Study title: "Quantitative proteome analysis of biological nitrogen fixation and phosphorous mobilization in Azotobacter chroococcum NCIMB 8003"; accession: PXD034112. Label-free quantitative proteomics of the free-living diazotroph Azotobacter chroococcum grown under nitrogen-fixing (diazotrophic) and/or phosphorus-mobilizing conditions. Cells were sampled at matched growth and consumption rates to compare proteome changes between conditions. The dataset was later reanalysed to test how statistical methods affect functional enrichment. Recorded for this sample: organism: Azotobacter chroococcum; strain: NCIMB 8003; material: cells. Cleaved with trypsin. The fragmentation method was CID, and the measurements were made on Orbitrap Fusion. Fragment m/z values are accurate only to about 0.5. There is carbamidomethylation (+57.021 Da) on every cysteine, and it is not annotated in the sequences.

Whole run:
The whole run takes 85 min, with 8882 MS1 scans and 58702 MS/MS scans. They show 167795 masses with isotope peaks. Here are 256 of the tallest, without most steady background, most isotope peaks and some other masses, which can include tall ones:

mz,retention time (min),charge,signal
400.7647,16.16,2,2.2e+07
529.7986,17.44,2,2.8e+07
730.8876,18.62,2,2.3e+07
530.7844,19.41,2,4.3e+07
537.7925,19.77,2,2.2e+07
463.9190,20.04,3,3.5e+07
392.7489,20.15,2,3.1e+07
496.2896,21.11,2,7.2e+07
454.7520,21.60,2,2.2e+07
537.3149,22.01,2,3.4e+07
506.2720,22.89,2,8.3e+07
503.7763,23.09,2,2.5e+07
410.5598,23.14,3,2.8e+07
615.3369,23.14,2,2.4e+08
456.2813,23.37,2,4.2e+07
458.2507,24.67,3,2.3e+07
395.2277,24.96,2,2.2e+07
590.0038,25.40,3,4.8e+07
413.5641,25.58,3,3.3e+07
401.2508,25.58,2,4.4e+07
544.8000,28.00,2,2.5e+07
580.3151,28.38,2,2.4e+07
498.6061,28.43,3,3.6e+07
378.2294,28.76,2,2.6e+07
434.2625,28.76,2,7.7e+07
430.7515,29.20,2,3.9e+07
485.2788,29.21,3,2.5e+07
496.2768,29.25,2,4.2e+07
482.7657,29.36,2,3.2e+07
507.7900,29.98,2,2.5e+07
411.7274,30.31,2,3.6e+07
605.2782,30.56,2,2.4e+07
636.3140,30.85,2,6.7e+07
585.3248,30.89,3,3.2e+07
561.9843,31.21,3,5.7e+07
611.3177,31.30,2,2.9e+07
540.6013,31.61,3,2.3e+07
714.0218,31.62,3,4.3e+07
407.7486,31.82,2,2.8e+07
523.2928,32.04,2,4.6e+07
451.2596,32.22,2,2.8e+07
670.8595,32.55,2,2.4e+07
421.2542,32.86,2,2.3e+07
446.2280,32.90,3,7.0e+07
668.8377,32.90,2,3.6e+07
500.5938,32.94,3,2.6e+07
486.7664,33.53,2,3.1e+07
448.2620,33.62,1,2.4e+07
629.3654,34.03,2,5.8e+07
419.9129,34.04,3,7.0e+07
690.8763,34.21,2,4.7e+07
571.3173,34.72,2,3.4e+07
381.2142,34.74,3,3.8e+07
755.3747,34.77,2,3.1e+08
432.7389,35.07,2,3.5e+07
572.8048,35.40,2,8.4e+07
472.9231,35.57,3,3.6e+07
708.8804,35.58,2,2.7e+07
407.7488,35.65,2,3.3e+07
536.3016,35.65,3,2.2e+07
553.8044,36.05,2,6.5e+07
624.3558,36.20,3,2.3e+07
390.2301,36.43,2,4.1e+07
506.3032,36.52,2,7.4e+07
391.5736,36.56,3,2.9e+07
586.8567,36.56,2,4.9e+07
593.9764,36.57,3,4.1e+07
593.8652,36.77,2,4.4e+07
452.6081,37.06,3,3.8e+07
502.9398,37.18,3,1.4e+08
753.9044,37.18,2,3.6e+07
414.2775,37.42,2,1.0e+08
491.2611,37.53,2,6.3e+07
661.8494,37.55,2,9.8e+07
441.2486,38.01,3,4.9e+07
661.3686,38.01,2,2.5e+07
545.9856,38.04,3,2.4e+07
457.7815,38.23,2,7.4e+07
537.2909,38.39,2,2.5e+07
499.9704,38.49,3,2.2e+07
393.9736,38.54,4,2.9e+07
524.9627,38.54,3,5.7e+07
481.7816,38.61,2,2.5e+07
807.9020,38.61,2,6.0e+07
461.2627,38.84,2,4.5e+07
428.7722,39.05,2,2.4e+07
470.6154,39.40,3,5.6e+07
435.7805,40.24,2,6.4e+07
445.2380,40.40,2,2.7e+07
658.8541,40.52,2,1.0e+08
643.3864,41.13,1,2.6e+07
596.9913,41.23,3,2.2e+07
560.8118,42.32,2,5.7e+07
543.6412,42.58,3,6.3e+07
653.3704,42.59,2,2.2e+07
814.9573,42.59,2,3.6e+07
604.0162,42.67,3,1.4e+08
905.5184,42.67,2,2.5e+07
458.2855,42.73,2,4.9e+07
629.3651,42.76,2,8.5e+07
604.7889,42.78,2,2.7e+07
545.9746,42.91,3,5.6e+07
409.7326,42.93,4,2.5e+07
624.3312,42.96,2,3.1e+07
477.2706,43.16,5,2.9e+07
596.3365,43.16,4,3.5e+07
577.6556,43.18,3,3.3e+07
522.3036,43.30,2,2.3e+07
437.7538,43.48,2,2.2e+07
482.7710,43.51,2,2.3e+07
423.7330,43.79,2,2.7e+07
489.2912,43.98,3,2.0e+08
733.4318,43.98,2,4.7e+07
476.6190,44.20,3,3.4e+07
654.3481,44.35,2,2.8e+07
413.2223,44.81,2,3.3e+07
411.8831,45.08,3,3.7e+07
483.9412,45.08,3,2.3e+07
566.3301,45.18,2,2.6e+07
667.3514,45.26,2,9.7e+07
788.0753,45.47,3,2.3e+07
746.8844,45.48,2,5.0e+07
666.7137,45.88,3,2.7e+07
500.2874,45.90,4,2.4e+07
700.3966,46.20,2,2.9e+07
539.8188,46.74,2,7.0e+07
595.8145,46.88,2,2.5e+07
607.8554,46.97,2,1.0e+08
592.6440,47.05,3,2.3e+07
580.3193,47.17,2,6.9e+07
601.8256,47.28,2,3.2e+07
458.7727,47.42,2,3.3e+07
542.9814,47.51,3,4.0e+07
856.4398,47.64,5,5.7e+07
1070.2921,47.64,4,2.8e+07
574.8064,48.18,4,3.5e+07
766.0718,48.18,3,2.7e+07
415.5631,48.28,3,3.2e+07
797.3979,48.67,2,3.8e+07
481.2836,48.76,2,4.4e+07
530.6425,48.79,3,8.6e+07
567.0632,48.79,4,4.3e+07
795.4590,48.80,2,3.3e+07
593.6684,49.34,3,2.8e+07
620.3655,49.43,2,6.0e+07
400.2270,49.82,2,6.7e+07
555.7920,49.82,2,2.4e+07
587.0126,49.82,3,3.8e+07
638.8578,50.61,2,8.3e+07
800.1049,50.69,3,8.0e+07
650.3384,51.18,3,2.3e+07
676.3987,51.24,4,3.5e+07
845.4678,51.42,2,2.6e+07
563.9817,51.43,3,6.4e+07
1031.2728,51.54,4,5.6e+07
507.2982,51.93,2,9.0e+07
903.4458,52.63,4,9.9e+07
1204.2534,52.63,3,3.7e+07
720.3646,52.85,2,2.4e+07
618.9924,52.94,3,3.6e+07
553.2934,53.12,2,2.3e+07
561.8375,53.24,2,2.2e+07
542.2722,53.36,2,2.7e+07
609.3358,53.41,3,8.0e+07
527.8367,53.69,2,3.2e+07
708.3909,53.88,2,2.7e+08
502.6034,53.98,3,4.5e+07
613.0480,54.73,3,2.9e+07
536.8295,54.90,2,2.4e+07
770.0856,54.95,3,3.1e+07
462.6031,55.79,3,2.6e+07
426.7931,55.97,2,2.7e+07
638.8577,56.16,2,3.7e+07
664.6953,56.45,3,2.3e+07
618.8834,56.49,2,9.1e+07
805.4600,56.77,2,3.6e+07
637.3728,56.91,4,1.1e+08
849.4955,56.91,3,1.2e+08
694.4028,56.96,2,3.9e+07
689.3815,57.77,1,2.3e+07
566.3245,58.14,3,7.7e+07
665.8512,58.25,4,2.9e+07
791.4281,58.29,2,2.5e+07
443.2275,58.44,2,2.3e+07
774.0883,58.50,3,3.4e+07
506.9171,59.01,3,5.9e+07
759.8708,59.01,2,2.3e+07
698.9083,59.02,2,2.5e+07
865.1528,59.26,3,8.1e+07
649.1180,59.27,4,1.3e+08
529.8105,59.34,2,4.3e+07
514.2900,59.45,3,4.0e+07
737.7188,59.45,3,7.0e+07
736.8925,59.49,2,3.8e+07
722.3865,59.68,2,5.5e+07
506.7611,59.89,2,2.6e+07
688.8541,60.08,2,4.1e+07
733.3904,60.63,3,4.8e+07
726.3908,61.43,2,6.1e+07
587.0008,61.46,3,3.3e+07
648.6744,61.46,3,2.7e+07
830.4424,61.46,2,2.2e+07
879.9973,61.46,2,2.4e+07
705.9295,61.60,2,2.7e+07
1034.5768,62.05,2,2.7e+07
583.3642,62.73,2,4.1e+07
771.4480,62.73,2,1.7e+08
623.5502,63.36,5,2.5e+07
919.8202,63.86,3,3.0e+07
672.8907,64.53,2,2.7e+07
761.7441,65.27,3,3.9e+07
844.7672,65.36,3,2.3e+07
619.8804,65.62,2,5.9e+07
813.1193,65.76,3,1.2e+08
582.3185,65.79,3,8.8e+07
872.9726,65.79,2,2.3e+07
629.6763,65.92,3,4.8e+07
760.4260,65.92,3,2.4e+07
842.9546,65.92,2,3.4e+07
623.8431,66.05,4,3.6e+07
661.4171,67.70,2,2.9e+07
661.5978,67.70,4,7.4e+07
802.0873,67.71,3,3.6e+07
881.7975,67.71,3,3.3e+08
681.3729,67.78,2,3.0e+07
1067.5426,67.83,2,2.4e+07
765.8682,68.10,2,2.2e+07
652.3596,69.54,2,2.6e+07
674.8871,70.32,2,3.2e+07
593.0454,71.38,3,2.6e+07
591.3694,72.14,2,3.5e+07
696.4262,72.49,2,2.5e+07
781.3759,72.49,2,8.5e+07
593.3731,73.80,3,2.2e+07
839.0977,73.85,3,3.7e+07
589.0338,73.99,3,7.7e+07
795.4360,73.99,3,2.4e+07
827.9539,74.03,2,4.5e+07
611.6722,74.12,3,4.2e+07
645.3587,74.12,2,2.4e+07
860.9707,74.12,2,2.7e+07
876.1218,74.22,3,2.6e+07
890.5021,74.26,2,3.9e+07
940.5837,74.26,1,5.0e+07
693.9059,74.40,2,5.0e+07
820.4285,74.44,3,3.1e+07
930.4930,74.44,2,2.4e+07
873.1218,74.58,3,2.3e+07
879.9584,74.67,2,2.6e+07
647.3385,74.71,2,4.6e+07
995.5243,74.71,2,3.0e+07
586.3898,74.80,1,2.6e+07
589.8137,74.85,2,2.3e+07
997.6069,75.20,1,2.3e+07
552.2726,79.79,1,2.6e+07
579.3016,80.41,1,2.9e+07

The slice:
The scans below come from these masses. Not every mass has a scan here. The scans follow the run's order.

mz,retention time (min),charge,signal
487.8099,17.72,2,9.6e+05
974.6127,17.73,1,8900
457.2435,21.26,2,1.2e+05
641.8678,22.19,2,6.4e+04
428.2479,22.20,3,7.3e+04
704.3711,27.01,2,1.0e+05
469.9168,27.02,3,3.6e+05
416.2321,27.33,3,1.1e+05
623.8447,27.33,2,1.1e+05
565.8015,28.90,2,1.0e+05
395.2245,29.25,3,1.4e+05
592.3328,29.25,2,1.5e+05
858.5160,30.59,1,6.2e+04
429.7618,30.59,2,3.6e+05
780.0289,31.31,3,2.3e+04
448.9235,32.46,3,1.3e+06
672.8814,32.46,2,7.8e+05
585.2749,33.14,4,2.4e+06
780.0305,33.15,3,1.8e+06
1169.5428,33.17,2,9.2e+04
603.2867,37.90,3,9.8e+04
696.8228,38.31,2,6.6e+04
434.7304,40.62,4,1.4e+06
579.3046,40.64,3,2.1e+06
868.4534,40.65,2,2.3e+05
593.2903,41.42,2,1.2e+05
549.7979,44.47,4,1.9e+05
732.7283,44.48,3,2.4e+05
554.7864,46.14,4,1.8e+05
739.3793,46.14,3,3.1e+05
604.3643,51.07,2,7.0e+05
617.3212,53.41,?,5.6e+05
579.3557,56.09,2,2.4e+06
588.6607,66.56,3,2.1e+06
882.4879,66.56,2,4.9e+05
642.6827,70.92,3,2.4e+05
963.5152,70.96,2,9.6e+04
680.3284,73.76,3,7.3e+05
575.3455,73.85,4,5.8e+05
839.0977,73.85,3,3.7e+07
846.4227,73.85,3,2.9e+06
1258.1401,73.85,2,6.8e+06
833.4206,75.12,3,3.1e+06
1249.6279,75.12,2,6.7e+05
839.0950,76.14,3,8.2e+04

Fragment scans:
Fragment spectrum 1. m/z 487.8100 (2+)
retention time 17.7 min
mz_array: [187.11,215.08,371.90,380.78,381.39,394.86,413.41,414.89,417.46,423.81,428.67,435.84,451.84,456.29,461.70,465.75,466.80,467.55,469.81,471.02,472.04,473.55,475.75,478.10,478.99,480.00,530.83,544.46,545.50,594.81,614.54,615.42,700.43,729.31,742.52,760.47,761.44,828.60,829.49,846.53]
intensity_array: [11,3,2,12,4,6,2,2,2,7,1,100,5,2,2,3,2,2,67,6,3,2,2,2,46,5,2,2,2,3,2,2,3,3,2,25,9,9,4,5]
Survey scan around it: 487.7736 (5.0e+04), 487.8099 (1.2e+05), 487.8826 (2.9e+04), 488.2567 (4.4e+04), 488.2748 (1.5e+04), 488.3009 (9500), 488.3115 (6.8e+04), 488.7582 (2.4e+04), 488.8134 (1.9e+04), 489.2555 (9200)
Marked peaks:
478.99 → precursor-H2O(2+)
760.47 → y6
380.78 → y6(2+)
187.11 → a2
761.44 → y6 M+1
828.60 → b7
829.49 → b7 M+1
215.08 → b2
700.43 → b6
Best hit: TISELRKK, good, 95%

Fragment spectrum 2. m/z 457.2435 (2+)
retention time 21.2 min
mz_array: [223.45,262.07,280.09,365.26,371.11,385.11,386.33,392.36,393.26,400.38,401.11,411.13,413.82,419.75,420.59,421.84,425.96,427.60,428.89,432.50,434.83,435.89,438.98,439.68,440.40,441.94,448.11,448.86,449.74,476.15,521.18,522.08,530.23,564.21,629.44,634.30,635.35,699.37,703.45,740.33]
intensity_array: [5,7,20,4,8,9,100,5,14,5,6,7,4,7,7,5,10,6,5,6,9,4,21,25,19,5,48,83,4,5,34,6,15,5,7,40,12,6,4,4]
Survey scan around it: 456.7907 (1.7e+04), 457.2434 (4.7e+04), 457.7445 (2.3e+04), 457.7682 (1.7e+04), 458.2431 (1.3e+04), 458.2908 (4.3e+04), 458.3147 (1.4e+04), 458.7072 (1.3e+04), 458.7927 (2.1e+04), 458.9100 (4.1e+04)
Marked peaks:
386.33 → y6(2+)
448.11 → precursor-H2O(2+)
634.30 → y5
521.18 → y4
280.09 → b3
393.26 → b4
635.35 → y5 M+1
262.07 → b3-H2O
522.08 → y4 M+1
421.84 → y7(2+)
476.15 → b5-H2O
Best hit: AAHLTMNR, good, 95%

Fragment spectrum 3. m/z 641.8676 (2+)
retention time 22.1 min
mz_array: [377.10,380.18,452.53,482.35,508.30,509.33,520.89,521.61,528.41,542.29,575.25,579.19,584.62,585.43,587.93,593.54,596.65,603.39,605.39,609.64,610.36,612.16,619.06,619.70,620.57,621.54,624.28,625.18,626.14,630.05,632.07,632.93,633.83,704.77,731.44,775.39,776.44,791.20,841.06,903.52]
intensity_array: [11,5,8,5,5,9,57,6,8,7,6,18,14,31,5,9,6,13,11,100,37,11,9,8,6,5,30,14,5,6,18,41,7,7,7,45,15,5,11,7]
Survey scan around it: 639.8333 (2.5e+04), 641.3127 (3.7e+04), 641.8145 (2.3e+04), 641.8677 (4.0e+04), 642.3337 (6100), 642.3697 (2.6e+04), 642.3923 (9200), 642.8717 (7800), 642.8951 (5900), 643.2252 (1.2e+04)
Marked peaks:
520.89 → y9(2+)
775.39 → y7
632.93 → precursor-H2O(2+)
585.43 → y10(2+)
579.19 → b5
776.44 → y7 M+1
377.10 → y3
605.39 → y5
903.52 → y8
380.18 → b3
508.30 → b4
Best hit: IEHKAVLDTTR, firm, 99%

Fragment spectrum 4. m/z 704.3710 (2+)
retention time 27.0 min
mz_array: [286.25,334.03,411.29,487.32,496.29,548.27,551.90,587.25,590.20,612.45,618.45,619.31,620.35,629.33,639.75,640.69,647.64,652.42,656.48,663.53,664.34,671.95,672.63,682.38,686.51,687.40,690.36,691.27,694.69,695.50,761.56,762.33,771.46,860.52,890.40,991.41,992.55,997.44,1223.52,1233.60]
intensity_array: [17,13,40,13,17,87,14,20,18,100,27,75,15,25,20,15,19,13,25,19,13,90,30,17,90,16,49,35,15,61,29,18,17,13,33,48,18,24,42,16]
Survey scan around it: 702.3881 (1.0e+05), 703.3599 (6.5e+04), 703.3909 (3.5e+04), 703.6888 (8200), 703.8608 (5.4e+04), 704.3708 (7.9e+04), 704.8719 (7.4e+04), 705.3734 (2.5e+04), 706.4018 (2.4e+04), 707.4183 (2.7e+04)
Marked peaks:
612.45 → y11(2+)
548.27 → y4
619.31 → y5
695.50 → precursor-H2O(2+)
690.36 → y6
991.41 → y9
1223.52 → y11
411.29 → y3
890.40 → y8
629.33 → b6-H2O
997.44 → b10
992.55 → y9 M+1
496.29 → y9(2+)
286.25 → b3
1233.60 → b12
620.35 → y5 M+1
487.32 → y9-H2O(2+)
860.52 → b9
Best hit: AITMTEAAAHHVR, firm, 99%

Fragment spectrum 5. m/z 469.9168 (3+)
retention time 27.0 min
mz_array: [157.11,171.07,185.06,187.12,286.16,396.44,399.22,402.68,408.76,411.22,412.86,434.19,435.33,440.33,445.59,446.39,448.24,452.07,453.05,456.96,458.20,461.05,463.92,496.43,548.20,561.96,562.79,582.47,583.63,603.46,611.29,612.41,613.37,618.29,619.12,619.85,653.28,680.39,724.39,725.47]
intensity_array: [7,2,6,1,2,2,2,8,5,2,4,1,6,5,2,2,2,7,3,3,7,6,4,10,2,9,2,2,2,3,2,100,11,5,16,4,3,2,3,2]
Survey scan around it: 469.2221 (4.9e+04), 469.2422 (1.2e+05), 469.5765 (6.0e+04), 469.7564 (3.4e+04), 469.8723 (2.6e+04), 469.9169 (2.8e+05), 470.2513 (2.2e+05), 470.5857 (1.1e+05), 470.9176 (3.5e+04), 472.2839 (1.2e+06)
Same neutral mass as scan 4, at another charge and at about the same time. Recurring here: that scan's b3, y5, y9(2+) and y11(2+).
Marked peaks:
612.41 → y11(2+)
619.12 → y5
496.43 → y9(2+)
561.96 → y10(2+)
402.68 → y11-H2O(3+)
185.06 → b2
286.16 → b3
399.22 → b4-H2O
445.59 → y8(2+)
Best hit: AITMTEAAAHHVR, firm, 99%

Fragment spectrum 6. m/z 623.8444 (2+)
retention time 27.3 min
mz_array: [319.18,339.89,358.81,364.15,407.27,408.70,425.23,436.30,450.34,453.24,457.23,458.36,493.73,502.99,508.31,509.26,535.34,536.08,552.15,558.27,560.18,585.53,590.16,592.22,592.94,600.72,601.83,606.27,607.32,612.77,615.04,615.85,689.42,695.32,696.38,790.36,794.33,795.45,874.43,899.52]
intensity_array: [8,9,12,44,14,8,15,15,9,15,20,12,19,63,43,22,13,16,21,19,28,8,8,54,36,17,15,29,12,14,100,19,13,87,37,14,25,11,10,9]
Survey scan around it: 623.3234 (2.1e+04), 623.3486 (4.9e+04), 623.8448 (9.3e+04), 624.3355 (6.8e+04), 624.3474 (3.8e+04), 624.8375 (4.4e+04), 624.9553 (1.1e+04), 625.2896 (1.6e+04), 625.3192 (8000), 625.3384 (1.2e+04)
Marked peaks:
615.04 → precursor-H2O(2+)
695.32 → y6
502.99 → y9(2+)
508.31 → b10(2+)
696.38 → y6 M+1
794.33 → y7
552.15 → b6
457.23 → y4
558.27 → y5
425.23 → a5
453.24 → b5
790.36 → b8
535.34 → b6-NH3
689.42 → b7
795.45 → y7 M+1
Best hit: GANPLVHTPQGR, firm, 99%

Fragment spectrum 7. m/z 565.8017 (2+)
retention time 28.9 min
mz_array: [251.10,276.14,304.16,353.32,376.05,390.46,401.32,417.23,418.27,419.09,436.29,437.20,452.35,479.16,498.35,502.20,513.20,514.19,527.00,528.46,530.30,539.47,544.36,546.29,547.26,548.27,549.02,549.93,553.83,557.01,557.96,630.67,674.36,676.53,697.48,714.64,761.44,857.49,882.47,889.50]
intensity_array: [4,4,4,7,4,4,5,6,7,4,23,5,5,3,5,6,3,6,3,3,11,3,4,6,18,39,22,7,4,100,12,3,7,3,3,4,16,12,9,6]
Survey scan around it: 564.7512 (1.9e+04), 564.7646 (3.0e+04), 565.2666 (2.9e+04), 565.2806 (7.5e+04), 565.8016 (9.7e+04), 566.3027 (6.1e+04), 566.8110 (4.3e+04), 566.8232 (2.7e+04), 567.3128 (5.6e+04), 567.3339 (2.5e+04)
Marked peaks:
557.01 → precursor-H2O(2+)
436.29 → y8-H2O(2+)
761.44 → y7
353.32 → b3-NH3
674.36 → y6
417.23 → y3
514.19 → b5
546.29 → y4
889.50 → y8
304.16 → y2
Best hit: QLQSGAEIER, firm, 99%

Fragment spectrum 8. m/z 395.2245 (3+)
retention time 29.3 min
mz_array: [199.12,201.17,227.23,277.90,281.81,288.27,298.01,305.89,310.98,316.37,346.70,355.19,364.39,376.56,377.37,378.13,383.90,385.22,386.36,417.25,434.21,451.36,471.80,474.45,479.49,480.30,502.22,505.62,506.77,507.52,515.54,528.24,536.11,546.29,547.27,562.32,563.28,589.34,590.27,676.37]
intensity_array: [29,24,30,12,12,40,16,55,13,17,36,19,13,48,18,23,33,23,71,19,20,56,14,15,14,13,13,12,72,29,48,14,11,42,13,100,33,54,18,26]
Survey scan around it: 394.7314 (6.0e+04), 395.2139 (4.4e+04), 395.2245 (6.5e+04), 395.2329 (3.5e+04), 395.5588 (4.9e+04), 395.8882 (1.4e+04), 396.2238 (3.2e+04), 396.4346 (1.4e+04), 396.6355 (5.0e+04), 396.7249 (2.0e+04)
Marked peaks:
451.36 → y7(2+)
376.56 → y9(3+)
515.54 → y8(2+)
546.29 → y4
288.27 → y2
417.25 → y3
528.24 → y4-H2O
547.27 → y4 M+1
505.62 → b9(2+)
Best hit: GPQNKIEELR, good, 90%

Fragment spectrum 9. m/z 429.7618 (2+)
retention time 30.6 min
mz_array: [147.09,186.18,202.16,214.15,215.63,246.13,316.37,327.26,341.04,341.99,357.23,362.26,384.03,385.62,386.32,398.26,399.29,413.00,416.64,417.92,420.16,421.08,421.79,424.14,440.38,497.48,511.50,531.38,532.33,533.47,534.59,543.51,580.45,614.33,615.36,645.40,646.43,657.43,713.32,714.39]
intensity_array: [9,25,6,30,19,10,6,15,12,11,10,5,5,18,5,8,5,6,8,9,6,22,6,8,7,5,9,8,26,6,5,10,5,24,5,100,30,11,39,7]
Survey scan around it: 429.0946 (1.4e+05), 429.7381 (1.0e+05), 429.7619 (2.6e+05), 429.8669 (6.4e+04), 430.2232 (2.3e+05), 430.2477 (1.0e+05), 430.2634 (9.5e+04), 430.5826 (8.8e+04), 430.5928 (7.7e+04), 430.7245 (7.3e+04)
Marked peaks:
645.40 → y7
214.15 → b2
646.43 → y7 M+1
532.33 → y6
186.18 → a2 or y2-H2O
421.08 → precursor-H2O(2+)
327.26 → b3
147.09 → y1
398.26 → b4
533.47 → y6 M+1
362.26 → y4
Best hit: NVIAVASGK, firm, 98%

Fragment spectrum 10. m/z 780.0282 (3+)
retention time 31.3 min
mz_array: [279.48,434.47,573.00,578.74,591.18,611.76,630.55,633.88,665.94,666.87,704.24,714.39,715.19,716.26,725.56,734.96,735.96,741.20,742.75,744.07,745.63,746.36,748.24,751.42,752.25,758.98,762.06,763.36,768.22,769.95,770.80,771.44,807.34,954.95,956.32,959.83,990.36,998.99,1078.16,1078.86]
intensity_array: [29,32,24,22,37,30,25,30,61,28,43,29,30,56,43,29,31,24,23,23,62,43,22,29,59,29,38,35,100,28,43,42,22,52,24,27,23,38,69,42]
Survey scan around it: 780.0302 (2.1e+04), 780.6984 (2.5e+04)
Marked peaks:
768.22 → y7
665.94 → y12(2+)
954.95 → y17(2+) or b18(2+)
714.39 → y13-H2O(2+)
630.55 → y11(2+)
573.00 → y10(2+)
990.36 → b19(2+) or b10-H2O
Best hit: SPGTSGYENDADGYRNHSAALR, good, 90%

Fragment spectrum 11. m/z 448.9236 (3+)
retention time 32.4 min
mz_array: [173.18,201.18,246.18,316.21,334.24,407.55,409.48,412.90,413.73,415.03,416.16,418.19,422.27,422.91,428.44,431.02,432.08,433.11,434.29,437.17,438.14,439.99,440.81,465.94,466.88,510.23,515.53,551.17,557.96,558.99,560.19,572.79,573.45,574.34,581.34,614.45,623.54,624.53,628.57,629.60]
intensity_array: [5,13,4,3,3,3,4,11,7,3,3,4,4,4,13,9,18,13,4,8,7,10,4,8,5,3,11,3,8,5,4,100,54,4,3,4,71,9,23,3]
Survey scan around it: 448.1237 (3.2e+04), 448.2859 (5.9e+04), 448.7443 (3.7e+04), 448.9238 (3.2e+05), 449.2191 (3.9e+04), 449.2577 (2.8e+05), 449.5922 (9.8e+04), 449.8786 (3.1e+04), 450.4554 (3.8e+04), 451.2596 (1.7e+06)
Marked peaks:
572.79 → y10(2+)
623.54 → y11(2+)
201.18 → b2
515.53 → y9(2+)
412.90 → b8-H2O(2+)
465.94 → y8(2+)
173.18 → a2
246.18 → y2
316.21 → b3
Best hit: VTDVLKEGQEVK, firm, 99%

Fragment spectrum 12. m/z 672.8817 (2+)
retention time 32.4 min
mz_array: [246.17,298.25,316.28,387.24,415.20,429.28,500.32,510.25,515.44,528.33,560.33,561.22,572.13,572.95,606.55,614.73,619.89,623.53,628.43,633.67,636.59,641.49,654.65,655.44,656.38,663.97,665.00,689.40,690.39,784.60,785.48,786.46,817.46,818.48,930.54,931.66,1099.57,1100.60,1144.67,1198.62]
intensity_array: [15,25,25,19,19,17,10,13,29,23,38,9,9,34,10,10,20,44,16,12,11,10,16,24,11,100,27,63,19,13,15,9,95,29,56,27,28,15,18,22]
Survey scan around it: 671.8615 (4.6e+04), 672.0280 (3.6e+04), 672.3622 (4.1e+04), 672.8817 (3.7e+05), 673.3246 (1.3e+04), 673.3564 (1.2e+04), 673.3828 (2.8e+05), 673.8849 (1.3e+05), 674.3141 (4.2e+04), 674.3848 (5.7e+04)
Same neutral mass as scan 11, in a different charge state and at about the same time. Recurring here: scan 11's b3, y2, y9(2+), y10(2+) and y11(2+).
Marked peaks:
663.97 → precursor-H2O(2+)
817.46 → y7
689.40 → y6
930.54 → y8
623.53 → y11(2+)
560.33 → y5
572.95 → y10(2+)
515.44 → y9(2+)
818.48 → y7 M+1
1099.57 → b10
931.66 → y8 M+1
316.28 → b3
298.25 → b3-H2O
528.33 → b5
1198.62 → b11
690.39 → y6 M+1
387.24 → a4
415.20 → b4
1144.67 → y10
628.43 → a6
1100.60 → b10 M+1
246.17 → y2
785.48 → b7
510.25 → b5-H2O
500.32 → a5
786.46 → b7 M+1
561.22 → y5 M+1
Best hit: VTDVLKEGQEVK, firm, 99%

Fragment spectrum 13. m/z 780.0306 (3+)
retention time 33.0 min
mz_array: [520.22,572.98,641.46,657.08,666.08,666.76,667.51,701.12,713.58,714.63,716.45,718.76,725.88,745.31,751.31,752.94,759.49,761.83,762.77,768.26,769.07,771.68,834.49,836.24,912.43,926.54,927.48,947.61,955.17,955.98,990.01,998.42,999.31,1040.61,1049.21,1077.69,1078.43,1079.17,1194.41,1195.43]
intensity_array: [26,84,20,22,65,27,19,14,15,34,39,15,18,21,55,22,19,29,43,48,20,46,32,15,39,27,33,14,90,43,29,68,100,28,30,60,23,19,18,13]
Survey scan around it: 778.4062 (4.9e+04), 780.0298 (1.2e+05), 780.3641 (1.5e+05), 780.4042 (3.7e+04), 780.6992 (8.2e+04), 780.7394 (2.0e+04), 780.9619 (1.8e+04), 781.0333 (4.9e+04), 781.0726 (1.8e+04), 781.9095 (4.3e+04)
The same precursor as scan 10, but 2 min later. Recurring here: scan 10's y7, y10(2+) and y12(2+).
Marked peaks:
955.17 → y17(2+) or b18(2+)
572.98 → y10(2+)
998.42 → y18(2+)
666.08 → y12(2+)
1077.69 → y20(2+)
768.26 → y7
1049.21 → y19(2+)
926.54 → y16(2+)
769.07 → y7 M+1
1194.41 → b12
718.76 → y20(3+)
1195.43 → b12 M+1
Best hit: SPGTSGYENDADGYRNHSAALR, good, 90%

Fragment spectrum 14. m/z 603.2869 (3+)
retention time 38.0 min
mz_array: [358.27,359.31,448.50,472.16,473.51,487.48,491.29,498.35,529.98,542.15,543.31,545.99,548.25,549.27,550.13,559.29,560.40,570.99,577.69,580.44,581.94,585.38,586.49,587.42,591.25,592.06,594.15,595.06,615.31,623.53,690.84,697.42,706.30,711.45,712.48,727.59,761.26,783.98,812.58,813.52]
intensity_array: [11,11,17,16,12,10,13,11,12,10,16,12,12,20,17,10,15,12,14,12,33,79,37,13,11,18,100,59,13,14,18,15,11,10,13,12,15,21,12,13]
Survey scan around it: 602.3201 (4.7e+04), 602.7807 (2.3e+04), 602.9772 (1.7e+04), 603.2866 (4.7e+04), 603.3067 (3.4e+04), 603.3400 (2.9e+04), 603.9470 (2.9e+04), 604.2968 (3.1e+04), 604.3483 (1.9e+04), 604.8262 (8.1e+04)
Marked peaks: none
Best hit: none found

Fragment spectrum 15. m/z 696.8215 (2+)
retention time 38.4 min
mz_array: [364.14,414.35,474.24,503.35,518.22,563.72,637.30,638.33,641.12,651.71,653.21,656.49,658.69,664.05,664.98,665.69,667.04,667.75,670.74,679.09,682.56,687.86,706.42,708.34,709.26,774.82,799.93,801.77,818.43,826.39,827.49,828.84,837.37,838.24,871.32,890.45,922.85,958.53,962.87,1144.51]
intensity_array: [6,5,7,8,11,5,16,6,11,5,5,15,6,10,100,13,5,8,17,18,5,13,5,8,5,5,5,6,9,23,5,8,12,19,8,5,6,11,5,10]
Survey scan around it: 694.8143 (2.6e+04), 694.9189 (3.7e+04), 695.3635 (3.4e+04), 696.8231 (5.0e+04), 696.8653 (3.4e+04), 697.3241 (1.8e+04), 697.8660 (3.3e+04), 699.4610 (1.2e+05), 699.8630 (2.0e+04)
Marked peaks:
637.30 → y6
687.86 → precursor-H2O(2+)
958.53 → y9
1144.51 → y11
871.32 → y8
708.34 → y7
474.24 → y5
638.33 → y6 M+1
364.14 → b3
563.72 → y11-H2O(2+)
Best hit: FTDASYAYQGGGR, good, 90%

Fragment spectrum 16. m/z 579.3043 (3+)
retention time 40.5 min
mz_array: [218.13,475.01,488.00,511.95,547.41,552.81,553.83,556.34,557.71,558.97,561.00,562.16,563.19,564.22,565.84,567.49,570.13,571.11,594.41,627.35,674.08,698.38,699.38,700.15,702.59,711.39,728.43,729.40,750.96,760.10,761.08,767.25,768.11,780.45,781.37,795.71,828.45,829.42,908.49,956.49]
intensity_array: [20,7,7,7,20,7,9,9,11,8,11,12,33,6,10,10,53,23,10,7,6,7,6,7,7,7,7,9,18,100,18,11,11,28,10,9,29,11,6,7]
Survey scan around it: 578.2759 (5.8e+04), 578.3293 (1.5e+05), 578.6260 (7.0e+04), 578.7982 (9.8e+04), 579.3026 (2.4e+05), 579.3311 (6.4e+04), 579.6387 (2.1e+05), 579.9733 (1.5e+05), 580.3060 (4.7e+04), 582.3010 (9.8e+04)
Marked peaks:
760.10 → b13(2+)
563.19 → b10-H2O(2+) or b10-NH3(2+)
828.45 → b8
780.45 → y6
218.13 → y2
750.96 → b13-H2O(2+)
829.42 → b8 M+1
594.41 → y5
781.37 → y6 M+1
729.40 → b7
795.71 → b14(2+)
711.39 → b7-H2O
956.49 → b9
702.59 → b12(2+)
908.49 → y7
Best hit: ADREVGTVKWFNDAK, firm, 99%

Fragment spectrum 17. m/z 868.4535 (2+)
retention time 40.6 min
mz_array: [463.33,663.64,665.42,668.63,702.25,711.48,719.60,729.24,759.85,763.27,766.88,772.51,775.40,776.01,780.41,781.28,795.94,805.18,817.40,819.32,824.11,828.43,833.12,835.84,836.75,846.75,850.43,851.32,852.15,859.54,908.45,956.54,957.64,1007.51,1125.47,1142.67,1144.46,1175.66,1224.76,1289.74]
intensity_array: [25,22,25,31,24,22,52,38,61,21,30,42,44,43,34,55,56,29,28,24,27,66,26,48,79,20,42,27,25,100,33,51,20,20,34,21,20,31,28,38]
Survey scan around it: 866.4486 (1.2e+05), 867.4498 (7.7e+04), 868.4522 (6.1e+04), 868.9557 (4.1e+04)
The same neutral mass as scan 16, at another charge and at about the same time. The peaks in common include that scan's b7, b8, b9, b13(2+), y6 and y7.
Marked peaks:
859.54 → precursor-H2O(2+)
828.43 → b8
759.85 → b13(2+)
956.54 → b9
775.40 → y13(2+)
729.24 → b7
1289.74 → b11
780.41 → y6
908.45 → y7
824.11 → y14-H2O(2+)
833.12 → y14(2+)
763.27 → y6-NH3
1142.67 → b10
957.64 → b9 M+1
1007.51 → y8
Best hit: ADREVGTVKWFNDAK, firm, 99%

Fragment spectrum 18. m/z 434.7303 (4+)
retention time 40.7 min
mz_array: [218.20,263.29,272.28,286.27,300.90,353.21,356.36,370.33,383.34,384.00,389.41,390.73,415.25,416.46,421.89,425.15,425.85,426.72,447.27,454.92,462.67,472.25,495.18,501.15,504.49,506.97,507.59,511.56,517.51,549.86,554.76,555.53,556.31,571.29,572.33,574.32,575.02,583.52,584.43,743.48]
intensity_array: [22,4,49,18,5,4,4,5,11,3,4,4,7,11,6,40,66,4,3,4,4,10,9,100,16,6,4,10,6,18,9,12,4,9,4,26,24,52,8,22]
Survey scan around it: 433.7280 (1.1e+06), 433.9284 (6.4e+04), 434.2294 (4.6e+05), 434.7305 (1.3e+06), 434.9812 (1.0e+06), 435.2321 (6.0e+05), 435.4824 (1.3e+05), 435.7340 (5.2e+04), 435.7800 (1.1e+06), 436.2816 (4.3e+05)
Marked peaks:
583.52 → y10(2+)
574.32 → y10-H2O(2+)
218.20 → y2
286.27 → b5(2+)
504.49 → y8(2+)
472.25 → b4
571.29 → b5
554.76 → y9(2+)
390.73 → y6(2+)
454.92 → y7(2+)
572.33 → b5 M+1
447.27 → y4
Best hit: ADREVGTVKWFNDAK, firm, 99%

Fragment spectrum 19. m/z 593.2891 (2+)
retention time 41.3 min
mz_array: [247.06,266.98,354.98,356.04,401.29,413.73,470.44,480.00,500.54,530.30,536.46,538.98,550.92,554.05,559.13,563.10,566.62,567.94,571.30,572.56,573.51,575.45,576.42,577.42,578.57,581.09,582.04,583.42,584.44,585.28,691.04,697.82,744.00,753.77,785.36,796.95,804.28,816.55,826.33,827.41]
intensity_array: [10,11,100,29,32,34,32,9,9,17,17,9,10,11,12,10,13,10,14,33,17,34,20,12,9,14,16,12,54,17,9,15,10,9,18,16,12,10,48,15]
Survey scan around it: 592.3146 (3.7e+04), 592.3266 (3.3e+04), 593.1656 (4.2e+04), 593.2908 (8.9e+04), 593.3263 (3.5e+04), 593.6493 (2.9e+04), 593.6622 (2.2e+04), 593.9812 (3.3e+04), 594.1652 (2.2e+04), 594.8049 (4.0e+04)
Marked peaks:
584.44 → precursor-H2O(2+)
826.33 → y7
413.73 → y7(2+)
401.29 → y3
470.44 → y8(2+)
785.36 → b7
530.30 → y4
827.41 → y7 M+1
247.06 → b2
Best hit: MDLPQAEPER, firm, 98%

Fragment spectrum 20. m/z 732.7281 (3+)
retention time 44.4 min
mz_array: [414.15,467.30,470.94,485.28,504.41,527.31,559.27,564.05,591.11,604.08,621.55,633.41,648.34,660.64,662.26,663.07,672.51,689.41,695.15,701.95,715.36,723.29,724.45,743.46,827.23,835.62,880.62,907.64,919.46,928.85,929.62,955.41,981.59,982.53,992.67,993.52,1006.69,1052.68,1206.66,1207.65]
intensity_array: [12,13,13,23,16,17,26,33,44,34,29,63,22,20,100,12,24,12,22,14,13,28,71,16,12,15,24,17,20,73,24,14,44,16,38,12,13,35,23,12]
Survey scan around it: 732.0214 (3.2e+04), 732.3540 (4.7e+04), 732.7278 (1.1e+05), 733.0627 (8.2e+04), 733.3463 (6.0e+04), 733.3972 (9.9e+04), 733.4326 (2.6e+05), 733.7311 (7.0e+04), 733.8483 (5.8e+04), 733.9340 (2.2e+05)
Marked peaks:
662.26 → y18(3+)
928.85 → y17(2+)
992.67 → y18(2+)
564.05 → y10(2+)
621.55 → y11(2+)
485.28 → y5
695.15 → y19(3+)
919.46 → y17-H2O(2+)
527.31 → b5
835.62 → y15(2+)
955.41 → b9
470.94 → y8(2+) or y13-H2O(3+)
467.30 → y5-H2O
414.15 → y4
Best hit: LVKGEQNADDGEIWRAPGLK, good, 90%

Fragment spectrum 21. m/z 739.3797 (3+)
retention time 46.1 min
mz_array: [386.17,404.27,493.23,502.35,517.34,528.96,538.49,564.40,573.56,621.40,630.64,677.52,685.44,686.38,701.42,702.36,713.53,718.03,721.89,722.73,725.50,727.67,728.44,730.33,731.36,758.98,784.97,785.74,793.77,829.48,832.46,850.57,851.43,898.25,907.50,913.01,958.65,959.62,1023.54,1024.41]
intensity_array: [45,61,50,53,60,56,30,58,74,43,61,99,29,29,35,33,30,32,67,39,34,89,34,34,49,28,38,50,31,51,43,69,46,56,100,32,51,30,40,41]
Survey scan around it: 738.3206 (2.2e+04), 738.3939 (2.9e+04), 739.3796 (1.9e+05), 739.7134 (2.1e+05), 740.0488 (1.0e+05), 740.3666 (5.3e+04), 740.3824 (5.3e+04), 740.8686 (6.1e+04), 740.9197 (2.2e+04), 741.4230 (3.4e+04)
Marked peaks:
573.56 → b11(2+)
850.57 → b16(2+)
404.27 → y3
517.34 → y4
502.35 → b9(2+)
958.65 → y8
829.48 → y7
701.42 → y6
959.62 → y8 M+1
685.44 → b13-H2O(2+)
Best hit: EGHADEVHQAAIEQALIEQK, good, 90%

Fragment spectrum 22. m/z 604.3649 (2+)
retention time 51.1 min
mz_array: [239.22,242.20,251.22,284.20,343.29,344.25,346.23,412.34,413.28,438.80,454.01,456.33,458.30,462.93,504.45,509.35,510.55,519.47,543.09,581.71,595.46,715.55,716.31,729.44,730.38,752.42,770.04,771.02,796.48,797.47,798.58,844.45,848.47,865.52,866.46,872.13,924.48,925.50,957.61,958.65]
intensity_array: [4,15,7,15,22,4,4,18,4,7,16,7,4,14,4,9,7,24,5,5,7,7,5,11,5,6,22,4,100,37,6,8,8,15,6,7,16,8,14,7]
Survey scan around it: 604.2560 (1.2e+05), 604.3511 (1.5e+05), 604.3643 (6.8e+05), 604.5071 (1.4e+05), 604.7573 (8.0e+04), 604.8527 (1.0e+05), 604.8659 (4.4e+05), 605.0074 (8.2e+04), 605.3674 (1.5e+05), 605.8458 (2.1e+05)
Marked peaks:
796.48 → y7
797.47 → y7 M+1
519.47 → y9(2+)
343.29 → y3
412.34 → b4
454.01 → y8-H2O(2+)
924.48 → y8
865.52 → b8
284.20 → b3
462.93 → y8(2+)
509.35 → b5
848.47 → b8-NH3
925.50 → y8 M+1
595.46 → precursor-H2O(2+)
456.33 → y4
866.46 → b8 M+1
752.42 → b7
413.28 → b4 M+1
Best hit: GLIQPENIPVK, firm, 99%

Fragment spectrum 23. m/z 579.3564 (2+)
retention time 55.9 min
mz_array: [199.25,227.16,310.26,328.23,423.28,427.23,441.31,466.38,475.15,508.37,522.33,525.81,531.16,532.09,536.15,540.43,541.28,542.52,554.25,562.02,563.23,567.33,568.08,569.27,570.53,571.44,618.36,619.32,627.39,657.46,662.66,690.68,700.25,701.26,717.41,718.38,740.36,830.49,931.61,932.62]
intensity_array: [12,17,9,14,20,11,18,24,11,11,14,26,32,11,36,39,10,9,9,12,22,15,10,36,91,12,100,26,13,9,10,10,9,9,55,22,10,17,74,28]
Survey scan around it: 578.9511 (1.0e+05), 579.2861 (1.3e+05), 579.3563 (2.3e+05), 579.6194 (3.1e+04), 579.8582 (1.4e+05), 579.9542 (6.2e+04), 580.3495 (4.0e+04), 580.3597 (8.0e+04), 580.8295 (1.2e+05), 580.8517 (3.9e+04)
Marked peaks:
618.36 → y6
570.53 → precursor-H2O(2+)
931.61 → y9
717.41 → y7
540.43 → b5
531.16 → y5
932.62 → y9 M+1
619.32 → y6 M+1
466.38 → y9(2+)
718.38 → y7 M+1
423.28 → b4-H2O
441.31 → b4
227.16 → b2
830.49 → y8
328.23 → b3
522.33 → b5-H2O
627.39 → b6
199.25 → a2
532.09 → y5 M+1
541.28 → b5 M+1
310.26 → b3-H2O
Best hit: LITLVSDAVAR, firm, 99%

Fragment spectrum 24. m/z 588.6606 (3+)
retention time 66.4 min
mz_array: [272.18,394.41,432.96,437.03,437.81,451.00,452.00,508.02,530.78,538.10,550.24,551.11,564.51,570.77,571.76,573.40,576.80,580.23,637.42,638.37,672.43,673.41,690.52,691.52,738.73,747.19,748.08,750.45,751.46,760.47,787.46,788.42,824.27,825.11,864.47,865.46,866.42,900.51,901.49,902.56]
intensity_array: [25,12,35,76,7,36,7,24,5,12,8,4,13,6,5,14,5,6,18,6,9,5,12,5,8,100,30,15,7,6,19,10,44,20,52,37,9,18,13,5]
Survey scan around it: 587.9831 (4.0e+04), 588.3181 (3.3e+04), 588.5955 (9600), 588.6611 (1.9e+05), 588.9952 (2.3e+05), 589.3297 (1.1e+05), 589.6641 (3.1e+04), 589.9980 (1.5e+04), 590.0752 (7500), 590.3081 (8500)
Marked peaks:
747.19 → b14(2+)
864.47 → y8
824.27 → b16(2+)
865.46 → y8 M+1
451.00 → b9(2+)
432.96 → y8(2+)
272.18 → y3
508.02 → b10(2+)
787.46 → b8
900.51 → b9
637.42 → y6
750.45 → y7
564.51 → b11(2+)
901.49 → b9 M+1
538.10 → y10(2+)
690.52 → b13(2+) or b7
394.41 → b8(2+)
788.42 → b8 M+1
672.43 → y13(2+) or b7-H2O
751.46 → y7 M+1
638.37 → y6 M+1
Best hit: LGIHPGDPINLDHLPGV, firm, 99%

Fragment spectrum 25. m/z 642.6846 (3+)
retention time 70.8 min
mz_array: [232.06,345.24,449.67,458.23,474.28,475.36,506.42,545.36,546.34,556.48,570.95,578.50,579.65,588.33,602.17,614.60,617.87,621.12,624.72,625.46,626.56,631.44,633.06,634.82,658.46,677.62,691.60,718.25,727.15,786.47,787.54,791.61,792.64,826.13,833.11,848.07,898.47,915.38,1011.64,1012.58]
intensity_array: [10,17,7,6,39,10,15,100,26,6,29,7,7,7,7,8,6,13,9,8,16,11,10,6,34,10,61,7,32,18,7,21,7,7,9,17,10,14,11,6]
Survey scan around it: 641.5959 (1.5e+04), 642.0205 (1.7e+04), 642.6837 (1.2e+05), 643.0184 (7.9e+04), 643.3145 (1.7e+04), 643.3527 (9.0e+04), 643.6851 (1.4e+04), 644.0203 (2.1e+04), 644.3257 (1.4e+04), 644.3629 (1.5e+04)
Marked peaks:
545.36 → y5
691.60 → b12(2+)
474.28 → y4
658.46 → y6
727.15 → b13(2+)
570.95 → b10(2+)
546.34 → y5 M+1
791.61 → b14(2+)
786.47 → y7
848.07 → b15(2+)
345.24 → y3
506.42 → b9(2+)
915.38 → y8
1011.64 → b9
898.47 → b8
232.06 → y2
475.36 → y4 M+1
826.13 → y15(2+)
787.54 → y7 M+1
634.82 → b11(2+)
1012.58 → b9 M+1
458.23 → y8(2+)
Best hit: FQVSHGELLEQLAELGR, firm, 99%

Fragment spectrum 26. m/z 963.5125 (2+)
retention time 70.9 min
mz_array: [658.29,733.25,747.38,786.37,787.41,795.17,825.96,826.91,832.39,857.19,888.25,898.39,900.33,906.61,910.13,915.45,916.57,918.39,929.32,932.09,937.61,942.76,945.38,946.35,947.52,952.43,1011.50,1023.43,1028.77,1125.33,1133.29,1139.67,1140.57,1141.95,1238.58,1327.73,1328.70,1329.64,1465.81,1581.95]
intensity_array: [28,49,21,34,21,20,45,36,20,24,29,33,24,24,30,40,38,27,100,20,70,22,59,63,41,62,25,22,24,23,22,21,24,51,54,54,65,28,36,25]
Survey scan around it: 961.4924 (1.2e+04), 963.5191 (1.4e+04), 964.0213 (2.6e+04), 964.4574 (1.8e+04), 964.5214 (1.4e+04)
The same neutral mass as scan 25, at another charge and at about the same time. Shared peaks include scan 25's b8, b9, y6, y7, y8 and y15(2+).
Marked peaks:
1327.73 → y12
733.25 → y13(2+)
825.96 → y15(2+)
915.45 → y8
786.37 → y7
898.39 → b8
658.29 → y6
1011.50 → b9
1140.57 → b10
787.41 → y7 M+1
Best hit: FQVSHGELLEQLAELGR, good, 90%

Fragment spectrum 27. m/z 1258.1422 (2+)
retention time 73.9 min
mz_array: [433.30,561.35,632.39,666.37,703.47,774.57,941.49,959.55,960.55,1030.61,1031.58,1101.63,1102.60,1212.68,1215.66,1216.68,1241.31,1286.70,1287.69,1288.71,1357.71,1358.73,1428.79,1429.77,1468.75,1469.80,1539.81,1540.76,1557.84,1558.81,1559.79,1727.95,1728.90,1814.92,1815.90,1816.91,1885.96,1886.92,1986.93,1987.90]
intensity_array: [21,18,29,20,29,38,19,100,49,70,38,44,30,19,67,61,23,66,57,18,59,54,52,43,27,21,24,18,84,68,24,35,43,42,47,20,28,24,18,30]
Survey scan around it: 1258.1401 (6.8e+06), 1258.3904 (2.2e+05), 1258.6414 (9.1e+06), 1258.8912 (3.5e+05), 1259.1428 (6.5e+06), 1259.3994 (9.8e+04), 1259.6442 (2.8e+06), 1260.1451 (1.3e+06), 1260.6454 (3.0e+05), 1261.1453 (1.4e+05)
Marked peaks:
959.55 → y11
1557.84 → y18
1030.61 → y12
1558.81 → y18 M+1
1215.66 → y14
1286.70 → y15
1216.68 → y14 M+1
1357.71 → y16
1287.69 → y15 M+1
1358.73 → y16 M+1
1428.79 → y17
960.55 → y11 M+1
1815.90 → y21 M+1
1101.63 → y13
1728.90 → y20 M+1
1429.77 → y17 M+1
1814.92 → y21
1031.58 → y12 M+1
774.57 → y9
1727.95 → y20
1102.60 → y13 M+1
632.39 → y7
703.47 → y8
1885.96 → y22
1468.75 → b16-NH3
1539.81 → b17-NH3 or y18-H2O
1886.92 → y22 M+1
1469.80 → b16-NH3 M+1
433.30 → y5
1212.68 → b13-NH3
941.49 → b10-NH3 or y11-H2O
1986.93 → y23
561.35 → y6
Best hit: QASEITASGIEAAANAAGQAAAQAASGK, firm, 99%

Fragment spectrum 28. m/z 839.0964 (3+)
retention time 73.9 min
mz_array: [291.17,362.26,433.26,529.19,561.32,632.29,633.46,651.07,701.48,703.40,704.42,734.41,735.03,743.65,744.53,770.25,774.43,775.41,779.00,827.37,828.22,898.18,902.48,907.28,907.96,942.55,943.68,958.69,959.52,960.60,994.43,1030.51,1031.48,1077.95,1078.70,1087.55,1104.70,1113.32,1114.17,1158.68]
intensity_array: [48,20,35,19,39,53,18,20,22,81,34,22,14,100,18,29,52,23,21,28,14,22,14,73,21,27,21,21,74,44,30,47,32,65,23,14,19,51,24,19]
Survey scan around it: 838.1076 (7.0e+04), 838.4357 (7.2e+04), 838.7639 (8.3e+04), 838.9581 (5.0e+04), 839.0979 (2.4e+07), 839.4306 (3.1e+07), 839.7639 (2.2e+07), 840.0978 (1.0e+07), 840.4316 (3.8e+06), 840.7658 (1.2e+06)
Same neutral mass as scan 27, at another charge and at about the same time. Recurring here: that scan's y5, y6, y7, y8, y9, y11 and y12.
Marked peaks:
743.65 → b16(2+)
703.40 → y8
959.52 → y11
907.28 → b20(2+)
1077.95 → b24(2+)
632.29 → y7
774.43 → y9
1113.32 → b25(2+)
291.17 → y3
1030.51 → y12
960.60 → y11 M+1
561.32 → y6
433.26 → y5
704.42 → y8 M+1
1031.48 → y12 M+1
994.43 → y23(2+)
827.37 → b9-H2O
942.55 → b21(2+) or y11-NH3
775.41 → y9 M+1
734.41 → b16-H2O(2+)
701.48 → b7
898.18 → b20-H2O(2+)
779.00 → b17(2+)
907.96 → y21(2+)
362.26 → y4
651.07 → b14(2+)
529.19 → b5
1158.68 → b12 or y26(2+)
633.46 → y7 M+1
1087.55 → b11
902.48 → y10
828.22 → b9-H2O M+1
Best hit: QASEITASGIEAAANAAGQAAAQAASGK, firm, 98%

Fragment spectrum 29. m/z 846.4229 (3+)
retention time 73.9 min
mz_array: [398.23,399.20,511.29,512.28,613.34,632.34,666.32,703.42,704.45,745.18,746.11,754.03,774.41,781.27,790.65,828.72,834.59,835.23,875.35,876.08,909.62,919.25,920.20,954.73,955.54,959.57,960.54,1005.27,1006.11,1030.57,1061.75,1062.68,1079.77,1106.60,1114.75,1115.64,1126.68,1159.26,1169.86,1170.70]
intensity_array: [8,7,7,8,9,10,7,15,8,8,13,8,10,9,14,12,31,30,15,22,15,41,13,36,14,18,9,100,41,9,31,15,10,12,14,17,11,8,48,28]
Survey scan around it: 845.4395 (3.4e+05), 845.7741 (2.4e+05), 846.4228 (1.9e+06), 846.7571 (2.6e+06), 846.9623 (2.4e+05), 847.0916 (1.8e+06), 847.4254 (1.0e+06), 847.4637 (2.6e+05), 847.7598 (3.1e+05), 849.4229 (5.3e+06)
Marked peaks:
1005.27 → y23(2+)
1169.86 → y26(2+)
919.25 → y21(2+)
954.73 → y22(2+)
1061.75 → y24(2+)
959.57 → y11
875.35 → y20(2+)
703.42 → y8
790.65 → y18(2+)
774.41 → y9
1079.77 → b24-H2O(2+)
632.34 → y7
1030.57 → y12
960.54 → y11 M+1
613.34 → b6-NH3
512.28 → b5-NH3
398.23 → b4-H2O
704.45 → y8 M+1
511.29 → b5-H2O
Best hit: QASEITASGIEAAANAAGQAAAQAASGK plus a sodium ion in place of a proton (+21.982 Da), site not determined, tentative, 40% or anything else, tentative, 60%

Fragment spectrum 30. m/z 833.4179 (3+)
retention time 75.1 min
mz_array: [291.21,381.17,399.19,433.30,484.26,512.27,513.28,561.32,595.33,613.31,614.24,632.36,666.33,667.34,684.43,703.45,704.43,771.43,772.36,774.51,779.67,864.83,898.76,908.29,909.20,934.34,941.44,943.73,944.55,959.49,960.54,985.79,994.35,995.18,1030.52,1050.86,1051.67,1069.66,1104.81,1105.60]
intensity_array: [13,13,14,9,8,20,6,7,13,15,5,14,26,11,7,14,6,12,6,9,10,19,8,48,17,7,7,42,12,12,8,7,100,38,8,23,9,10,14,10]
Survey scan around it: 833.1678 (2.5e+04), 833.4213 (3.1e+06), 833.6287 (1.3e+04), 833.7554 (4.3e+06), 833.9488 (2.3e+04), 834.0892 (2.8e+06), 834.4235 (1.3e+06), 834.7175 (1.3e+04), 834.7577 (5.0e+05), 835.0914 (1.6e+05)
Against scan 28, this peptide measures about 17.04 Da lighter. Shared peaks include scan 28's y6, y7, y8, y9, y11, y12, y21(2+) and y23(2+). Shifted by that mass, divided by the ion's charge: scan 28's b5 to 512.27, b7 to 684.43, b25(2+) to 1104.81.
Marked peaks:
994.35 → y23(2+)
908.29 → y21(2+)
943.73 → y22(2+)
666.33 → b7-H2O
1050.86 → y24(2+)
512.27 → b5
864.83 → y20(2+)
613.31 → b6
1104.81 → b25(2+)
703.45 → y8
632.36 → y7
399.19 → b4
595.33 → b6-H2O
291.21 → y3
381.17 → b4-H2O
771.43 → b8
959.49 → y11
779.67 → y18(2+)
774.51 → y9
433.30 → y5
960.54 → y11 M+1
1030.52 → y12
484.26 → a5
561.32 → y6
941.44 → b10
684.43 → b7
772.36 → b8 M+1
513.28 → b5 M+1
704.43 → y8 M+1
614.24 → b6 M+1
Best hit: [-17.0265]-QASEITASGIEAAANAAGQAAAQAASGK, firm, 99%

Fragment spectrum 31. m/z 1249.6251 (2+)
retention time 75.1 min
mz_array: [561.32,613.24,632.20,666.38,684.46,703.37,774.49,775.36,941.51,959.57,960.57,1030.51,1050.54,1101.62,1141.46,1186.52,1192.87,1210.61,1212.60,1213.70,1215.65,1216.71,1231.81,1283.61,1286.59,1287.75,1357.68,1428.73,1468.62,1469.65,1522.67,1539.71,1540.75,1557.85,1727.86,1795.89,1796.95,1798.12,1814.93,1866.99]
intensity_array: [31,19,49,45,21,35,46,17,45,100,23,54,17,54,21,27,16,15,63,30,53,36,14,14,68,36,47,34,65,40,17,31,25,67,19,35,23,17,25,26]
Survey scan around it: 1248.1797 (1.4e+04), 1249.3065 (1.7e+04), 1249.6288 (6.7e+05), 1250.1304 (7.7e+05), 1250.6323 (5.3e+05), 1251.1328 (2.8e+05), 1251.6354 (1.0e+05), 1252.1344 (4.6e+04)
The same neutral mass as scan 30, at another charge and at about the same time. Recurring here: that scan's b10, y6, y7, y8, y9, y11, y12 and y24(2+).
Marked peaks:
959.57 → y11
1286.59 → y15
1557.85 → y18
1468.62 → b16
1212.60 → b13
1030.51 → y12
1101.62 → y13
1215.65 → y14
632.20 → y7
1357.68 → y16
774.49 → y9
666.38 → b7-H2O
941.51 → b10
1469.65 → b16 M+1
1216.71 → y14 M+1
1287.75 → y15 M+1
703.37 → y8
1795.89 → b20
1428.73 → y17
561.32 → y6
1539.71 → b17
1213.70 → b13 M+1
1866.99 → b21
1814.93 → y21
960.57 → y11 M+1
684.46 → b7
1141.46 → b12
1727.86 → y20
613.24 → b6
1522.67 → b17-NH3
1050.54 → y24(2+)
775.36 → y9 M+1
1283.61 → b14
Best hit: [-17.0265]-QASEITASGIEAAANAAGQAAAQAASGK, firm, 99%

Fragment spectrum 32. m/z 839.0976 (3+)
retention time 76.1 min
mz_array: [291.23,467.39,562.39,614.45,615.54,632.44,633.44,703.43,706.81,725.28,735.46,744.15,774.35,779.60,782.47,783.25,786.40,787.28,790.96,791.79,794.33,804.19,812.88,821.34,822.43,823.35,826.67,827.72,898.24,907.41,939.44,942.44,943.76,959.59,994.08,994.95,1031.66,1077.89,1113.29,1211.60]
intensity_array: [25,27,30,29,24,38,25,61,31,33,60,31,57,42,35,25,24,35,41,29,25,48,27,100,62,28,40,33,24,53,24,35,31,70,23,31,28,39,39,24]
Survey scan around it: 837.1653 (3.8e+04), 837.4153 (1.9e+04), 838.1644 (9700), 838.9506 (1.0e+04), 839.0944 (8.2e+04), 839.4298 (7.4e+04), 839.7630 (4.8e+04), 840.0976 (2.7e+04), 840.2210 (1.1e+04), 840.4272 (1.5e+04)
The same neutral mass as scan 27, in a different charge state, but 2 min later. The peaks in common include that scan's y7, y8, y9 and y11.
Marked peaks:
959.59 → y11
703.43 → y8
774.35 → y9
907.41 → b20(2+)
779.60 → y18(2+)
1113.29 → b25(2+)
1077.89 → b24(2+)
632.44 → y7
942.44 → b21(2+)
943.76 → y22(2+)
614.45 → y7-H2O
291.23 → y3
1211.60 → b13-H2O
898.24 → b20-H2O(2+)
994.08 → y23(2+)
Best hit: QASEITASGIEAAANAAGQAAAQAASGK, good, 90%

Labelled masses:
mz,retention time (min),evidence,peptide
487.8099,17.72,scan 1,TISELRKK
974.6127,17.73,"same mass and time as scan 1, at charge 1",TISELRKK
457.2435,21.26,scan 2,AAHLTMNR
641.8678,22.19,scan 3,IEHKAVLDTTR
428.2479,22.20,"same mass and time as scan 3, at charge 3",IEHKAVLDTTR
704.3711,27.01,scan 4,AITMTEAAAHHVR
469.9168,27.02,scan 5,AITMTEAAAHHVR
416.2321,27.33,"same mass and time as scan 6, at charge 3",GANPLVHTPQGR
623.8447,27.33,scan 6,GANPLVHTPQGR
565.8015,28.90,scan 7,QLQSGAEIER
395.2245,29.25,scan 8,GPQNKIEELR
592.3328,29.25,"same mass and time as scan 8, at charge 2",GPQNKIEELR
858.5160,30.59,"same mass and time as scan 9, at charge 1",NVIAVASGK
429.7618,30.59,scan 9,NVIAVASGK
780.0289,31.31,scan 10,SPGTSGYENDADGYRNHSAALR
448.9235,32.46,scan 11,VTDVLKEGQEVK
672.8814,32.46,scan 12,VTDVLKEGQEVK
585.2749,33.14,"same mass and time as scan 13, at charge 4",SPGTSGYENDADGYRNHSAALR
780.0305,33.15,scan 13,SPGTSGYENDADGYRNHSAALR
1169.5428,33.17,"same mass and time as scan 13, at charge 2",SPGTSGYENDADGYRNHSAALR
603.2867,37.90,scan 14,unassigned
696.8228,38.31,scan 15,FTDASYAYQGGGR
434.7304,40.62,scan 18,ADREVGTVKWFNDAK
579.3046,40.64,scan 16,ADREVGTVKWFNDAK
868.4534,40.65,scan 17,ADREVGTVKWFNDAK
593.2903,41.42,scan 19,MDLPQAEPER
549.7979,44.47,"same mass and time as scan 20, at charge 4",LVKGEQNADDGEIWRAPGLK
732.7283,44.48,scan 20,LVKGEQNADDGEIWRAPGLK
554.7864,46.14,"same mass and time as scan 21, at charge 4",EGHADEVHQAAIEQALIEQK
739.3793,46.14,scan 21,EGHADEVHQAAIEQALIEQK
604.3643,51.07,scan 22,GLIQPENIPVK
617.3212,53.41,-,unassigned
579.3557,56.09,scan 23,LITLVSDAVAR
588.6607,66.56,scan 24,LGIHPGDPINLDHLPGV
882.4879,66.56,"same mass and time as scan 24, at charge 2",LGIHPGDPINLDHLPGV
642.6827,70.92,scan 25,FQVSHGELLEQLAELGR
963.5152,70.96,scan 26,FQVSHGELLEQLAELGR
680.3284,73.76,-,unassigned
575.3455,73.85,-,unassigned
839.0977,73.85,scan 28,QASEITASGIEAAANAAGQAAAQAASGK
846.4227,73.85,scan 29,"QASEITASGIEAAANAAGQAAAQAASGK plus a sodium ion in place of a proton (+21.982 Da), site not determined (only a guess)"
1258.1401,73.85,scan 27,QASEITASGIEAAANAAGQAAAQAASGK
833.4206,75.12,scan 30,[-17.0265]-QASEITASGIEAAANAAGQAAAQAASGK
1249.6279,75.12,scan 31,[-17.0265]-QASEITASGIEAAANAAGQAAAQAASGK
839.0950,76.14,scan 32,QASEITASGIEAAANAAGQAAAQAASGK